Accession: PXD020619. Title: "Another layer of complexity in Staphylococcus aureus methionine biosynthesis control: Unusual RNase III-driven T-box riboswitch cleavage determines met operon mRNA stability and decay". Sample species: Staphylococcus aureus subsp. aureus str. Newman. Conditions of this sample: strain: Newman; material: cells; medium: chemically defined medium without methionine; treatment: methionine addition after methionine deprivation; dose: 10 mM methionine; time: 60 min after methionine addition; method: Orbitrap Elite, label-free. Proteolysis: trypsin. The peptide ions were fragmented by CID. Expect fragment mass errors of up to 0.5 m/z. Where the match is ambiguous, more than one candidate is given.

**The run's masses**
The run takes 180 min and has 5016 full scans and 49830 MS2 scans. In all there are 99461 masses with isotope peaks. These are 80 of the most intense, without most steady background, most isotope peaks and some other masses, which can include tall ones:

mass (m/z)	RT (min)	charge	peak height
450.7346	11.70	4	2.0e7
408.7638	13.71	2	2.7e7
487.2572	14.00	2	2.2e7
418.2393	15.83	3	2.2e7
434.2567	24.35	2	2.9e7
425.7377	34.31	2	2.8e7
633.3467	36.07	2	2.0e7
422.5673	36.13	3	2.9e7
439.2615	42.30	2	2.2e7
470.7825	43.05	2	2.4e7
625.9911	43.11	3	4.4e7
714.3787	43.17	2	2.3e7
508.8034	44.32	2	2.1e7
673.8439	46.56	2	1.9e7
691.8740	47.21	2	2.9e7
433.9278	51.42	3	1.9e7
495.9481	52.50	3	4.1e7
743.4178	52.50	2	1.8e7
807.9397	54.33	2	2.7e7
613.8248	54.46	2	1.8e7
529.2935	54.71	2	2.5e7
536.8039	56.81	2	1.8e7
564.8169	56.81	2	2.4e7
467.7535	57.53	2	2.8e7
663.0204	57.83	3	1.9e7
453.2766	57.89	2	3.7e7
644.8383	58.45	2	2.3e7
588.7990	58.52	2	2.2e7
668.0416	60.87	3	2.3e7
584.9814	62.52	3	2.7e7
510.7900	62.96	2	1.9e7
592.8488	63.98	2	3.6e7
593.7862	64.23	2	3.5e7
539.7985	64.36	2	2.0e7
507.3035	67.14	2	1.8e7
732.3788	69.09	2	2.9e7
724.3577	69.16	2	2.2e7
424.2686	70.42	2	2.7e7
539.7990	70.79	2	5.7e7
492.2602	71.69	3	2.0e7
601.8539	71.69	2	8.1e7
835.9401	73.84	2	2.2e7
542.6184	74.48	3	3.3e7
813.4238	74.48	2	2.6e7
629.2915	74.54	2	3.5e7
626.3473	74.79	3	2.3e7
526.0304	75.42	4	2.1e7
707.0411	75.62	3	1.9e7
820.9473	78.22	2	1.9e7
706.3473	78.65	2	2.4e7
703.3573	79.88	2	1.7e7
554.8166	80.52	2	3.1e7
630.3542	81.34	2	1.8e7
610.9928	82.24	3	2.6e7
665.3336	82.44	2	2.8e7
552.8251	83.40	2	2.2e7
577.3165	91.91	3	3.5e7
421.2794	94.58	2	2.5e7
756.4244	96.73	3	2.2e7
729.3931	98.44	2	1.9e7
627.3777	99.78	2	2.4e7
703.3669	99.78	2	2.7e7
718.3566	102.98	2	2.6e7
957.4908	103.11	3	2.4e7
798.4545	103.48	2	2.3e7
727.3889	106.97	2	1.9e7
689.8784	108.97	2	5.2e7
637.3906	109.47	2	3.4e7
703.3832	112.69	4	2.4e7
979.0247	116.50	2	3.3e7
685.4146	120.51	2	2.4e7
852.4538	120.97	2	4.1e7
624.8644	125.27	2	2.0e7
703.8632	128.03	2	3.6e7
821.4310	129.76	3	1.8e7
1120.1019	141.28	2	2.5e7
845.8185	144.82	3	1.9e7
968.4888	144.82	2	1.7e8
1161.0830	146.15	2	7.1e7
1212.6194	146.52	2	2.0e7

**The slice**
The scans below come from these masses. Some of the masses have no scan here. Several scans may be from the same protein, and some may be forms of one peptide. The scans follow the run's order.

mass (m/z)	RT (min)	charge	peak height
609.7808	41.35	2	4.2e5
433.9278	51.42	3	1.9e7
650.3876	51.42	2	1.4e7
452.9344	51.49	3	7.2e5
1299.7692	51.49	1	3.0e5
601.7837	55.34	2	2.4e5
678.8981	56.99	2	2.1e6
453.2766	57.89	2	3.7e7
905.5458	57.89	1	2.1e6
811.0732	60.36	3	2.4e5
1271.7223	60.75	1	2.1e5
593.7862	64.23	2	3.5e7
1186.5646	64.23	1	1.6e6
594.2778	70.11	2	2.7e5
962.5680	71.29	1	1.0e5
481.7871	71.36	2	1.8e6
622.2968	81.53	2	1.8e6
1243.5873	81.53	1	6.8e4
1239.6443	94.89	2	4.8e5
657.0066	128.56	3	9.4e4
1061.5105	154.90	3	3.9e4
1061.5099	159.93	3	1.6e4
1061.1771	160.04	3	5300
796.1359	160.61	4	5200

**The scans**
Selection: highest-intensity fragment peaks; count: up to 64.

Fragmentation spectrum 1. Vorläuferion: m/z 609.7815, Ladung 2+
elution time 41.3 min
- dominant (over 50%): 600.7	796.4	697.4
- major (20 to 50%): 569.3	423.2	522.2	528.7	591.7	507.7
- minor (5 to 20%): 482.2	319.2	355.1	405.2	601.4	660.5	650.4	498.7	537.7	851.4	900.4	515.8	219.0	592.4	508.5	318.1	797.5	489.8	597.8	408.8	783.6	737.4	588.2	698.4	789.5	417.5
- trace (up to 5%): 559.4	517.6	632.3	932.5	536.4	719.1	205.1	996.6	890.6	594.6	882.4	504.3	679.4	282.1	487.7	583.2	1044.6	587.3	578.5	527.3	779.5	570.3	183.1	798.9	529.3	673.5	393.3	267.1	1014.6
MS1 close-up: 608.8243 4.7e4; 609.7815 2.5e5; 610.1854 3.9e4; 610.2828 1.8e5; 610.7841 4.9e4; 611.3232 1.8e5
Labelled peaks: 319.2 = y3 +GSR, 482.2 = y4 +Y, 569.3 = y5 +S, 697.4 = y6 +Q, 796.4 = y7 +V, 1014.6 = y8 +W[Dioxidation], 507.7 = y8²⁺, 205.1 = b2 +FG, 423.2 = b3 +W[Dioxidation], 522.2 = b4 +V, 650.4 = b5 +Q, 737.4 = b6 +S, 900.4 = b7 +Y, 679.4 = y6-H2O, 996.6 = y8-H2O, 498.7 = y8-H2O²⁺, 405.2 = b3-H2O, 504.3 = b4-H2O, 632.3 = b5-H2O, 882.4 = b7-H2O, 600.7 = p-H2O²⁺, 570.3 = y5 isotope, 698.4 = y6 isotope, 797.5 = y7 isotope
Sequences that fit: {"FGW[Dioxidation]VQSYGSR": 0.90}
From: 5-methyltetrahydropteroyltriglutamate--homocysteine methyltransferase (metE, A6QE38)

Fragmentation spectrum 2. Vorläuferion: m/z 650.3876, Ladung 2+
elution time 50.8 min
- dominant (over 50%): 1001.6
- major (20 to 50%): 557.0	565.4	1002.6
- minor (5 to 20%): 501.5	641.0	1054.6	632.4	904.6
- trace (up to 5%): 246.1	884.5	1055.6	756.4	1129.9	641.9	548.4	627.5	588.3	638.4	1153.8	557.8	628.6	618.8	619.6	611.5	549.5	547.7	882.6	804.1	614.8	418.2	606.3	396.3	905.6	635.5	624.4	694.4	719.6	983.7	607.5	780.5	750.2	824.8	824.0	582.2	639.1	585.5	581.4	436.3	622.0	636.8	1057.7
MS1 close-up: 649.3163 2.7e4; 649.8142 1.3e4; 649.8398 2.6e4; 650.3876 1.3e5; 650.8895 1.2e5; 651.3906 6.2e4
Labelled peaks: 246.1 = y2 +VK, 904.6 = y8, 1001.6 = y9 +P, 501.5 = y9²⁺, 1129.9 = y10 +K, 565.4 = y10²⁺, 1054.6 = b10, 641.0 = p-H2O²⁺, 905.6 = y8 isotope, 1002.6 = y9 isotope, 1055.6 = b10 isotope
Sequences that fit: {"AVKPPIIYGDVK": 0.99}
From: 5-methyltetrahydropteroyltriglutamate--homocysteine methyltransferase (metE, A6QE38)

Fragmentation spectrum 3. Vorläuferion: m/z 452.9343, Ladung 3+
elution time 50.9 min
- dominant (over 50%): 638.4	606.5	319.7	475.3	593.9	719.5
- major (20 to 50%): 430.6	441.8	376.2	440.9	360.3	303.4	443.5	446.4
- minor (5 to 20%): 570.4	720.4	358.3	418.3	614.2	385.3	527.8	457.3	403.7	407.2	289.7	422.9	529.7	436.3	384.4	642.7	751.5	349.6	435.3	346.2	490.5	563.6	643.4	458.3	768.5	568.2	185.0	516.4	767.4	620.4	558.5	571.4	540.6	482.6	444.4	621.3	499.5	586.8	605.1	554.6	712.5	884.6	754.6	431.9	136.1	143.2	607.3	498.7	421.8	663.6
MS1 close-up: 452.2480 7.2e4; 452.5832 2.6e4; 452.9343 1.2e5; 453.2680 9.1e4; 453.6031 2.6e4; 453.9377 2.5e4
Compared with scan 2, this peptide measures about 57.02 Da heavier. Moved by the same mass, divided by the ion's charge: that scan's y2 to 303.4, y9²⁺ to 529.7, y10²⁺ to 593.9.
Labelled peaks: 303.4 = y2 +VK[Carbamidomethyl], 418.3 = y3 +D, 475.3 = y4 +G, 638.4 = y5 +Y, 319.7 = y5²⁺, 751.5 = y6 +I, 376.2 = y6²⁺, 529.7 = y9²⁺ +PPI, 593.9 = y10²⁺ +K, 643.4 = y11²⁺ +V, 606.5 = b6, 719.5 = b7 +I, 360.3 = b7²⁺, 441.8 = b8²⁺ +Y, 527.8 = b10²⁺ +GD, 457.3 = y4-H2O, 620.4 = y5-H2O, 143.2 = a2, 136.1 = Y immonium, 607.3 = b6 isotope, 720.4 = b7 isotope
Sequences that fit: {"AVKPPIIYGDVK[Carbamidomethyl]": 0.60, "AVKPPIIYGD[Carbamidomethyl]VK": 0.10, "anything else": 0.30}
The site of the modification is ambiguous.
From: 5-methyltetrahydropteroyltriglutamate--homocysteine methyltransferase (metE, A6QE38), if the peptide is right

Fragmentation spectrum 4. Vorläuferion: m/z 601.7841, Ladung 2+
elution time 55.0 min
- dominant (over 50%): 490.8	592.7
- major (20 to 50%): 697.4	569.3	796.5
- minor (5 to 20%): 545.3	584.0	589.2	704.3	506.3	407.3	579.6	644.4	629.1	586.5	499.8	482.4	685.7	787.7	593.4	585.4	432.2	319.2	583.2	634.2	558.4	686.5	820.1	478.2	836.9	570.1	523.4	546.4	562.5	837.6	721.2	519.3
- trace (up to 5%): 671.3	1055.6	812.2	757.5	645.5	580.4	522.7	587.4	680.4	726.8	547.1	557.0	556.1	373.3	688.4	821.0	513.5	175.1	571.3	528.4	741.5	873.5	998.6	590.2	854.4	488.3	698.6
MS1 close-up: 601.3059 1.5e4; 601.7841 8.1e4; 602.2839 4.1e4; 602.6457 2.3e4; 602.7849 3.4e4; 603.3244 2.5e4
Relative to scan 1, this peptide measures about 15.99 Da lighter. Recurring here: that scan's y3, y4, y5, y6 and y7. Shifted by that mass, divided by the ion's charge: scan 1's b3 to 407.3, b4 to 506.3, b5 to 634.2, y8 to 998.6, y8²⁺ to 499.8.
Labelled peaks: 175.1 = y1 +R, 319.2 = y3 +GS, 482.4 = y4 +Y, 569.3 = y5 +S, 697.4 = y6 +Q, 796.5 = y7 +V, 998.6 = y8 +W[Oxidation], 499.8 = y8²⁺, 1055.6 = y9 +G, 528.4 = y9²⁺, 407.3 = b3 +FGW[Oxidation], 506.3 = b4 +V, 634.2 = b5 +Q, 680.4 = y6-NH3, 490.8 = y8-H2O²⁺, 488.3 = b4-H2O, 704.3 = b6-NH3, 478.2 = a4, 592.7 = p-H2O²⁺, 570.1 = y5 isotope
Sequences that fit: {"FGW[Oxidation]VQSYGSR": 0.90}
From: 5-methyltetrahydropteroyltriglutamate--homocysteine methyltransferase (metE, A6QE38)

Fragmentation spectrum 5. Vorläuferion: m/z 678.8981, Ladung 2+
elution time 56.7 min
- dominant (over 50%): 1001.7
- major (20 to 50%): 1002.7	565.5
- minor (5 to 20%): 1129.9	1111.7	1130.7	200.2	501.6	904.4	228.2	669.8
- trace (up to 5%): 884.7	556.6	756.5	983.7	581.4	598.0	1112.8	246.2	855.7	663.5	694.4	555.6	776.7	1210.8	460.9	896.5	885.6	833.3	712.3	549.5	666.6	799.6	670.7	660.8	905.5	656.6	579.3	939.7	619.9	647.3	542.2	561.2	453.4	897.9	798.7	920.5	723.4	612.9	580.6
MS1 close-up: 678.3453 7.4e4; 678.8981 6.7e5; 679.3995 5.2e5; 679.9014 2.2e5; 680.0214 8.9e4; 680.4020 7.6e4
Compared with scan 2, the neutral mass is about 57.02 Da heavier. Recurring here: scan 2's y2, y8, y9, y9²⁺, y10 and y10²⁺. Shifted by that mass: that scan's b10 to 1111.7.
Labelled peaks: 246.2 = y2 +VK, 581.4 = y5 +YGD, 694.4 = y6 +I, 904.4 = y8 +PI, 1001.7 = y9 +P, 501.6 = y9²⁺, 1129.9 = y10 +K, 565.5 = y10²⁺, 663.5 = b6, 776.7 = b7 +I, 939.7 = b8 +Y, 1111.7 = b10 +GD, 983.7 = y9-H2O, 200.2 = a2, 905.5 = y8 isotope, 1002.7 = y9 isotope, 1130.7 = y10 isotope
Sequences that fit: {"[Carbamidomethyl]-AVKPPIIYGDVK": 0.70, "anything else": 0.30}
From: 5-methyltetrahydropteroyltriglutamate--homocysteine methyltransferase (metE, A6QE38), if the peptide is right

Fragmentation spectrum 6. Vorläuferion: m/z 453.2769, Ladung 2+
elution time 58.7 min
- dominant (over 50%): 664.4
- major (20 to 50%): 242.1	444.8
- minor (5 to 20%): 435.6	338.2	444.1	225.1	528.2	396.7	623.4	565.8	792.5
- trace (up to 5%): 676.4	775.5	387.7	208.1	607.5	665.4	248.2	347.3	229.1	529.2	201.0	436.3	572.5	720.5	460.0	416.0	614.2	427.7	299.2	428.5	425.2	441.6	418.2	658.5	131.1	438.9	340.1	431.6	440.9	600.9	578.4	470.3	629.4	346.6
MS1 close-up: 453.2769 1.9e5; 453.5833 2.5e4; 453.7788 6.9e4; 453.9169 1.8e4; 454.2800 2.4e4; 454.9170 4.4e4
Labelled peaks: 248.2 = y2 +TK, 347.3 = y3 +V, 607.5 = y5 +FL, 664.4 = y6 +G, 792.5 = y7 +Q, 396.7 = y7²⁺, 242.1 = b2 +LQ, 775.5 = y7-NH3, 387.7 = y7-H2O²⁺, 225.1 = b2-NH3, 444.1 = p-H2O²⁺, 665.4 = y6 isotope
Sequences that fit: {"LQGFLVTK": 0.99}
From: 5-methyltetrahydropteroyltriglutamate--homocysteine methyltransferase (metE, A6QE38)

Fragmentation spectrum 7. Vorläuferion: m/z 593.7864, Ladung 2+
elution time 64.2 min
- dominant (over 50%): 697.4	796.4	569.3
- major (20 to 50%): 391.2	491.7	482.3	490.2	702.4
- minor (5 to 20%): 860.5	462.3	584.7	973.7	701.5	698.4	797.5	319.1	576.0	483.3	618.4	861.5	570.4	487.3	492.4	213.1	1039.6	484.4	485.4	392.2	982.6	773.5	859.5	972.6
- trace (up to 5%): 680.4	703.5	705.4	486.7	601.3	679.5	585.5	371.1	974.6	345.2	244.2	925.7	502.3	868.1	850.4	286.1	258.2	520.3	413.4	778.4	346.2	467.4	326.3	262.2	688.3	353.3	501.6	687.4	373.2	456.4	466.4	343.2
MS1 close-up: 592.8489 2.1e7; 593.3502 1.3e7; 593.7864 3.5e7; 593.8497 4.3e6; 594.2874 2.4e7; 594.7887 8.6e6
Relative to scan 4, the neutral mass is about 16.00 Da lighter. Recurring here: that scan's y3, y4, y5, y6 and y7. Shifted by that mass, divided by the ion's charge: that scan's b3 to 391.2, b4 to 490.2, b5 to 618.4, y8 to 982.6, y8²⁺ to 491.7.
Labelled peaks: 262.2 = y2 +SR, 319.1 = y3 +G, 482.3 = y4 +Y, 569.3 = y5 +S, 697.4 = y6 +Q, 796.4 = y7 +V, 982.6 = y8 +W, 491.7 = y8²⁺, 1039.6 = y9 +G, 520.3 = y9²⁺, 391.2 = b3 +FGW, 490.2 = b4 +V, 618.4 = b5 +Q, 705.4 = b6 +S, 244.2 = y2-H2O, 778.4 = y7-H2O, 373.2 = b3-H2O, 601.3 = b5-NH3, 687.4 = b6-H2O, 688.3 = b6-NH3, 850.4 = b7-H2O, 462.3 = a4, 584.7 = p-H2O²⁺, 392.2 = b3 isotope, 483.3 = y4 isotope, 570.4 = y5 isotope, 698.4 = y6 isotope, 797.5 = y7 isotope
Sequences that fit: {"FGWVQSYGSR": 0.99}
From: 5-methyltetrahydropteroyltriglutamate--homocysteine methyltransferase (metE, A6QE38)

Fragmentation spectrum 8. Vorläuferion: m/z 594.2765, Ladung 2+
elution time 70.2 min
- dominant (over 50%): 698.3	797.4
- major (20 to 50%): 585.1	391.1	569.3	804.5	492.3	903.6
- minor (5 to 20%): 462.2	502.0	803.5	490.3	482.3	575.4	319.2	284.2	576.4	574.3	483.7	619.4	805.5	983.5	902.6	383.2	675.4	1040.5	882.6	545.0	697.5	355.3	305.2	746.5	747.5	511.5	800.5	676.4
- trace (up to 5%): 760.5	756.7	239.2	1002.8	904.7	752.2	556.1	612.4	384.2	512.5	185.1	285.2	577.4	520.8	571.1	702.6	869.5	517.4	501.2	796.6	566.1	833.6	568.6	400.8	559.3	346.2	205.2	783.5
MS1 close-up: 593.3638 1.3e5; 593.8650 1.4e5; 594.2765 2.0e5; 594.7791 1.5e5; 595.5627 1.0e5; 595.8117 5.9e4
Against scan 7, this peptide measures about 0.98 Da heavier. Recurring here: scan 7's b3, b4, y3, y4 and y5.
Labelled peaks: 319.2 = y3 +GSR, 482.3 = y4 +Y, 569.3 = y5 +S, 698.3 = y6 +Q[Deamidated], 797.4 = y7 +V, 983.5 = y8 +W, 492.3 = y8²⁺, 1040.5 = y9 +G, 520.8 = y9²⁺, 205.2 = b2 +FG, 391.1 = b3 +W, 490.3 = b4 +V, 619.4 = b5 +Q[Deamidated], 869.5 = b7 +SY, 585.1 = p-H2O²⁺
Sequences that fit: {"FGWVQ[Deamidated]SYGSR": 0.99}
From: 5-methyltetrahydropteroyltriglutamate--homocysteine methyltransferase (metE, A6QE38)

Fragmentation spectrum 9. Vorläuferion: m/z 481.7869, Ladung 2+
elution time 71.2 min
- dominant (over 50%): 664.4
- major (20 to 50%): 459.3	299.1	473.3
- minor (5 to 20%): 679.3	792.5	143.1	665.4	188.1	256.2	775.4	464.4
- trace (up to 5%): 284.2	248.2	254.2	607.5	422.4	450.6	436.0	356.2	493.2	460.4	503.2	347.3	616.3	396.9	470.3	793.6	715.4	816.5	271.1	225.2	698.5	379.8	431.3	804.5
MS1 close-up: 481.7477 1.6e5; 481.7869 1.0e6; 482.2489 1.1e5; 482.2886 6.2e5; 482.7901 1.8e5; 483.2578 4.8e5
Compared with scan 6, the neutral mass is about 57.02 Da heavier. The peaks in common include scan 6's y2, y3, y5, y6, y7 and y7²⁺. Moved by the same mass: that scan's b2 to 299.1.
Labelled peaks: 248.2 = y2 +TK, 347.3 = y3 +V, 607.5 = y5 +FL, 664.4 = y6 +G, 792.5 = y7 +Q, 396.9 = y7²⁺, 299.1 = b2 +[Carbamidomethyl]-LQ, 356.2 = b3 +G, 503.2 = b4 +F, 616.3 = b5 +L, 715.4 = b6 +V, 816.5 = b7 +T, 775.4 = y7-NH3, 143.1 = a1, 665.4 = y6 isotope, 793.6 = y7 isotope
Sequences that fit: {"[Carbamidomethyl]-LQGFLVTK": 0.85, "anything else": 0.15}
From: 5-methyltetrahydropteroyltriglutamate--homocysteine methyltransferase (metE, A6QE38)

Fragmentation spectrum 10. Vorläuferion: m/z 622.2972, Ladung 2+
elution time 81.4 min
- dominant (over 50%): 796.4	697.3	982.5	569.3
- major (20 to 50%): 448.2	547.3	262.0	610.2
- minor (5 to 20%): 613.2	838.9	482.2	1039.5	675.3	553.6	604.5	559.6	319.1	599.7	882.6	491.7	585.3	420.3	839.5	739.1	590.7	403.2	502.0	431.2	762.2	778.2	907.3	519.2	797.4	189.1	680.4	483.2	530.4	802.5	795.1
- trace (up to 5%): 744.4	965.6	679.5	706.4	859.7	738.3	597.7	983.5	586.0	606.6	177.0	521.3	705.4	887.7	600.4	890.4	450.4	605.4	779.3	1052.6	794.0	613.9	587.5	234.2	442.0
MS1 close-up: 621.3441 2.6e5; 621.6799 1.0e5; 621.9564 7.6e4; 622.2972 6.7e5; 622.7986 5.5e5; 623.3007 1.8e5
Against scan 7, this peptide measures about 57.02 Da heavier. The peaks in common include scan 7's y3, y4, y5, y6, y7, y8, y8²⁺ and y9. Moved by the same mass: scan 7's b3 to 448.2, b4 to 547.3, b5 to 675.3.
Labelled peaks: 319.1 = y3 +GSR, 482.2 = y4 +Y, 569.3 = y5 +S, 697.3 = y6 +Q, 796.4 = y7 +V, 982.5 = y8 +W, 491.7 = y8²⁺, 1039.5 = y9 +G, 448.2 = b3 +[Carbamidomethyl]-FGW, 547.3 = b4 +V, 675.3 = b5 +Q, 680.4 = y6-NH3, 744.4 = b6-H2O, 907.3 = b7-H2O, 177.0 = a1, 234.2 = a2, 420.3 = a3, 519.2 = a4, 262.0 = b2 or y2, 613.2 = p-H2O²⁺, 483.2 = y4 isotope, 797.4 = y7 isotope, 983.5 = y8 isotope
Sequences that fit: {"[Carbamidomethyl]-FGWVQSYGSR": 0.90}
From: 5-methyltetrahydropteroyltriglutamate--homocysteine methyltransferase (metE, A6QE38)

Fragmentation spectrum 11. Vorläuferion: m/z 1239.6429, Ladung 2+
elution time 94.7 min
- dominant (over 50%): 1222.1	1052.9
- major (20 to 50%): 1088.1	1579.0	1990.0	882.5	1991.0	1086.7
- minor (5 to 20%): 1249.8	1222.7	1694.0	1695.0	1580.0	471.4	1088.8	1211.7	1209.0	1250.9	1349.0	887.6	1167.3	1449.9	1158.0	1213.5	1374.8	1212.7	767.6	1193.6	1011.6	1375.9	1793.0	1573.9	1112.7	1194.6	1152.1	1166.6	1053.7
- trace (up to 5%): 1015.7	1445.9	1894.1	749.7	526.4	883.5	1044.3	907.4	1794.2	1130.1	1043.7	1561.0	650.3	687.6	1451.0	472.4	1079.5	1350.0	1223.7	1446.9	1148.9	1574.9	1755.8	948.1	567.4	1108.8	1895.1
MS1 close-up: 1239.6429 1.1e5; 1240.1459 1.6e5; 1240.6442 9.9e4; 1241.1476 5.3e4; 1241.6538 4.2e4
Labelled peaks: 471.4 = y4, 687.6 = y6 +TD, 887.6 = y8 +SL, 1015.7 = y9 +Q, 1086.7 = y10 +A, 1249.8 = y11 +Y, 1349.0 = y12 +V, 1449.9 = y13 +T, 1579.0 = y14 +E, 1694.0 = y15 +D, 1793.0 = y16 +V, 1894.1 = y17 +T, 1052.9 = y19²⁺ +PL, 1088.1 = y20²⁺ +A, 1561.0 = y14-H2O, 1043.7 = y19-H2O²⁺, 567.4 = b5-H2O, 767.6 = b7-H2O, 882.5 = b8-H2O, 1011.6 = b9-H2O, 1112.7 = b10-H2O, 1211.7 = b11-H2O, 1374.8 = b12-H2O, 1445.9 = b13-H2O, 1573.9 = b14-H2O, 1990.0 = b18-H2O, 1212.7 = b11-H2O isotope, 1250.9 = y11 isotope, 1350.0 = y12 isotope, 1375.9 = b12-H2O isotope, 1446.9 = b13-H2O isotope, 1451.0 = y13 isotope, 1580.0 = y14 isotope, 1695.0 = y15 isotope, 1794.2 = y16 isotope, 1895.1 = y17 isotope
Sequences that fit: {"W[Oxidation]TAPLTVDETVYAQSLTDKPVK": 0.75, "anything else": 0.25}
From: 5-methyltetrahydropteroyltriglutamate--homocysteine methyltransferase (metE, A6QE38), if the peptide is right

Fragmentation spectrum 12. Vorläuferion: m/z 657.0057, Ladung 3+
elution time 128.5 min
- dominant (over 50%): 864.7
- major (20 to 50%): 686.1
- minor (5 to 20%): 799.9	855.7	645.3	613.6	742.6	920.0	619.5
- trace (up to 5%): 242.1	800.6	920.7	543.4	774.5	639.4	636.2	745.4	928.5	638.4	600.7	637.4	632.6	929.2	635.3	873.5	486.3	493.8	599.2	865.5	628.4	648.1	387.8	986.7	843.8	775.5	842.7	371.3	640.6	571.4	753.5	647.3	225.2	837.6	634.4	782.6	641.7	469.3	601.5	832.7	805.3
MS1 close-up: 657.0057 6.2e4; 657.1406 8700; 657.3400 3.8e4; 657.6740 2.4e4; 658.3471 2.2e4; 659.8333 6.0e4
Labelled peaks: 774.5 = y6, 873.5 = y7 +V, 543.4 = y9²⁺ +VL, 686.1 = y12²⁺ +GLD, 742.6 = y13²⁺ +I, 799.9 = y14²⁺ +D, 864.7 = y15²⁺ +E, 928.5 = y16²⁺ +Q, 242.1 = b2 +IQ, 486.3 = b4 +ED, 855.7 = y15-H2O²⁺, 613.6 = y16-H2O³⁺, 638.4 = b6-H2O, 639.4 = b6-NH3, 775.5 = y6 isotope
Sequences that fit: {"IQEDIGLDVLVHGEFER": 0.99}
From: 5-methyltetrahydropteroyltriglutamate--homocysteine methyltransferase (metE, A6QE38)

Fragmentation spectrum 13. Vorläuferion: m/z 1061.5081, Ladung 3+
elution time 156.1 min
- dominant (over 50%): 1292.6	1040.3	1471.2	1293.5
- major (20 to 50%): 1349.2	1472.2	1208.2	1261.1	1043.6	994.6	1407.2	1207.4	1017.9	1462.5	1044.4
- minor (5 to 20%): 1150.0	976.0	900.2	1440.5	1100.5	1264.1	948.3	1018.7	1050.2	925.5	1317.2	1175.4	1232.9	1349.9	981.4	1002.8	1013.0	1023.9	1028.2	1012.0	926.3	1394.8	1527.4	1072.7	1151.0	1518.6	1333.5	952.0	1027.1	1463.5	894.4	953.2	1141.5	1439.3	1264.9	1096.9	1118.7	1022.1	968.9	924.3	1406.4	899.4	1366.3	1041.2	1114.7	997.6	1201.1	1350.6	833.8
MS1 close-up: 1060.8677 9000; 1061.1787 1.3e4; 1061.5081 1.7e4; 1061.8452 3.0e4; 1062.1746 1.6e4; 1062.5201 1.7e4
Compared with scan 12, the neutral mass is about 1213.51 Da heavier. Shifted by that mass, divided by the ion's charge: scan 12's y9²⁺ to 1150.0 (y19²⁺ here), y12²⁺ to 1292.6 (y22²⁺ here), y13²⁺ to 1349.2 (y23²⁺ here), y15²⁺ to 1471.2 (y25²⁺ here).
Labelled peaks: 994.6 = y16²⁺, 1043.6 = y17²⁺ +V, 1150.0 = y19²⁺ +VL, 1264.1 = y21²⁺ +LD, 1292.6 = y22²⁺ +G, 1349.2 = y23²⁺ +I, 1471.2 = y25²⁺ +ED, 981.4 = y25³⁺, 833.8 = b15²⁺, 976.0 = b17²⁺ +ER, 1100.5 = y18²⁺ or y9-NH3, 1518.6 = b14 or b26²⁺
Sequences that fit: {"IQEDIGLDVLVHGEFERN[Deamidated]DM[Oxidation]VEFFGEK": 0.80, "anything else": 0.20}
From: 5-methyltetrahydropteroyltriglutamate--homocysteine methyltransferase (metE, A6QE38), if the peptide is right

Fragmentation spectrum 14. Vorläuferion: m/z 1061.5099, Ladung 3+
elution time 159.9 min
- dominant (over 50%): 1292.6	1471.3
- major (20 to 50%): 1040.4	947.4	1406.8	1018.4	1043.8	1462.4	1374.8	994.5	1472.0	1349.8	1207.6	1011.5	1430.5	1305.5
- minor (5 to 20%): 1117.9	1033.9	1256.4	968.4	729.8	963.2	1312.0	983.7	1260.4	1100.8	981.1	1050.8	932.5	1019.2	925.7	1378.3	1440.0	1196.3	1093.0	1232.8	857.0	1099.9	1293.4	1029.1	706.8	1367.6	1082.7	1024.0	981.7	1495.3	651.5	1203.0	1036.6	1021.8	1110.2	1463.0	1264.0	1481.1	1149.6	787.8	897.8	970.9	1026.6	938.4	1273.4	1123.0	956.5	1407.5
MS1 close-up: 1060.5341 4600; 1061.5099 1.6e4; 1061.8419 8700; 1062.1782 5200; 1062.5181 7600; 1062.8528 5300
Relative to scan 12, the neutral mass is about 1213.51 Da heavier. Moved by the same mass, divided by the ion's charge: that scan's y12²⁺ to 1292.6 (y22²⁺ here), y14²⁺ to 1406.8 (y24²⁺ here), y15²⁺ to 1471.3 (y25²⁺ here).
Labelled peaks: 994.5 = y16²⁺, 1100.8 = y18²⁺ +LV, 1207.6 = y20²⁺ +DV, 1264.0 = y21²⁺ +L, 1292.6 = y22²⁺ +G, 1406.8 = y24²⁺ +DI, 1471.3 = y25²⁺ +E, 1033.9 = b18²⁺, 897.8 = b16²⁺ or y14²⁺
Sequences that fit: {"IQEDIGLDVLVHGEFERN[Deamidated]DM[Oxidation]VEFFGEK": 0.85, "anything else": 0.15}
From: 5-methyltetrahydropteroyltriglutamate--homocysteine methyltransferase (metE, A6QE38)

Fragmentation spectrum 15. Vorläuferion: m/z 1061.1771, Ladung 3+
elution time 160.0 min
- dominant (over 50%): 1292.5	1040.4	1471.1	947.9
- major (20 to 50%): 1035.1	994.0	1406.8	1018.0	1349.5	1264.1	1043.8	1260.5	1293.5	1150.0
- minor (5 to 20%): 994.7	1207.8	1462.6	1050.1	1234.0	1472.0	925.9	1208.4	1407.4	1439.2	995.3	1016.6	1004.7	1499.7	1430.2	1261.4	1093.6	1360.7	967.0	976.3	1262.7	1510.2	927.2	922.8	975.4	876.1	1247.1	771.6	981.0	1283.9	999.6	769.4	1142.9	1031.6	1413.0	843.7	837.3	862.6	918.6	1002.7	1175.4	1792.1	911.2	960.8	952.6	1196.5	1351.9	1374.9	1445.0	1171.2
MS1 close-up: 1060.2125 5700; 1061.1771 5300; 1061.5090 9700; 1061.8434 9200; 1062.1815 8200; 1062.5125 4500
Against scan 12, this peptide measures about 1212.51 Da heavier. Moved by the same mass, divided by the ion's charge: that scan's y9²⁺ to 1150.0 (y19²⁺ here), y12²⁺ to 1292.5 (y22²⁺ here), y15²⁺ to 1471.1 (y25²⁺ here).
Labelled peaks: 1002.7 = y8, 925.9 = y15²⁺, 994.0 = y16²⁺ +H, 1043.8 = y17²⁺ +V, 1150.0 = y19²⁺ +VL, 1292.5 = y22²⁺ +GLD, 1471.1 = y25²⁺ +EDI, 981.0 = y25³⁺, 769.4 = b7, 976.3 = b17²⁺, 1351.9 = b23²⁺, 1499.7 = y12-NH3, 967.0 = b17-H2O²⁺
Sequences that fit: {"IQEDIGLDVLVHGEFERNDM[Oxidation]VEFFGEK": 0.90}
From: 5-methyltetrahydropteroyltriglutamate--homocysteine methyltransferase (metE, A6QE38)

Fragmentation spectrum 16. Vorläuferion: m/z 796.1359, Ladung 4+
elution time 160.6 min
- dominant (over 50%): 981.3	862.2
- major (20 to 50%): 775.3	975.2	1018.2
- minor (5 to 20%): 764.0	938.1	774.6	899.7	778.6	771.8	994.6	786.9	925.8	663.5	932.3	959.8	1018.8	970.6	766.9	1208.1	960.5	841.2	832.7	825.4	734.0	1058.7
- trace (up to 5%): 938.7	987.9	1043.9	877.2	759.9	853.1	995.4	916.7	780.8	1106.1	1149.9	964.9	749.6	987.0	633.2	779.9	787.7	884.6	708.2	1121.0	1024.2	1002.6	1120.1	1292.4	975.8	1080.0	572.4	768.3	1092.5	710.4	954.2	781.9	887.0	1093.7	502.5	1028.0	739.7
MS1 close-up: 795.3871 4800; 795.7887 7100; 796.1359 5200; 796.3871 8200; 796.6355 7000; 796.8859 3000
Labelled peaks: 925.8 = y15²⁺, 862.2 = y22³⁺, 899.7 = y23³⁺ +I, 938.1 = y24³⁺ +D, 884.6 = b8, 759.9 = b14²⁺, 975.2 = y25-H2O³⁺ or y25-NH3³⁺
Sequences that fit: {"IQEDIGLDVLVHGEFERNDM[Oxidation]VEFFGEK": 0.90}
From: 5-methyltetrahydropteroyltriglutamate--homocysteine methyltransferase (metE, A6QE38)

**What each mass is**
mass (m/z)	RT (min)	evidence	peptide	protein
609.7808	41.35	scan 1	FGW[Dioxidation]VQSYGSR	metE
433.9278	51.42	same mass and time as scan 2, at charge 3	AVKPPIIYGDVK	metE
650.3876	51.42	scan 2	AVKPPIIYGDVK	metE
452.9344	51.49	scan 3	AVKPPIIYGDVK[Carbamidomethyl] (uncertain)	metE, if the peptide is right
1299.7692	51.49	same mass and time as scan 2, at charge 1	AVKPPIIYGDVK	metE
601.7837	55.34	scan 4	FGW[Oxidation]VQSYGSR	metE
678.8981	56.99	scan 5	[Carbamidomethyl]-AVKPPIIYGDVK (uncertain)	metE, if the peptide is right
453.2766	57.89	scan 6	LQGFLVTK	metE
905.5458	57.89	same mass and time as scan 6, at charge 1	LQGFLVTK	metE
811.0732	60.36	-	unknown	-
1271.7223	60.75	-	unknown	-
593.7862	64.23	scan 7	FGWVQSYGSR	metE
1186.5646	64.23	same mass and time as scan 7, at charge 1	FGWVQSYGSR	metE
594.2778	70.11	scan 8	FGWVQ[Deamidated]SYGSR	metE
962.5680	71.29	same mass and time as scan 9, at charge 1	[Carbamidomethyl]-LQGFLVTK	metE
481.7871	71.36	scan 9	[Carbamidomethyl]-LQGFLVTK	metE
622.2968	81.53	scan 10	[Carbamidomethyl]-FGWVQSYGSR	metE
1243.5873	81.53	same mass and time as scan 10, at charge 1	[Carbamidomethyl]-FGWVQSYGSR	metE
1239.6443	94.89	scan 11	W[Oxidation]TAPLTVDETVYAQSLTDKPVK (uncertain)	metE, if the peptide is right
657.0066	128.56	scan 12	IQEDIGLDVLVHGEFER	metE
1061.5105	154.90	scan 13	IQEDIGLDVLVHGEFERN[Deamidated]DM[Oxidation]VEFFGEK (uncertain)	metE, if the peptide is right
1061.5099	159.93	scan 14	IQEDIGLDVLVHGEFERN[Deamidated]DM[Oxidation]VEFFGEK	metE
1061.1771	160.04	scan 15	IQEDIGLDVLVHGEFERNDM[Oxidation]VEFFGEK	metE
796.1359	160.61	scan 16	IQEDIGLDVLVHGEFERNDM[Oxidation]VEFFGEK	metE

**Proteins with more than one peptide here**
- Scans 1, 2, 4, 6, 7, 8, 9, 10, 12, 14, 15 and 16: 5 peptides of 5-methyltetrahydropteroyltriglutamate--homocysteine methyltransferase (metE, A6QE38). These scans cover residues 460-516 of its 742 residues. Scans 3, 5, 11 and 13 may belong here too.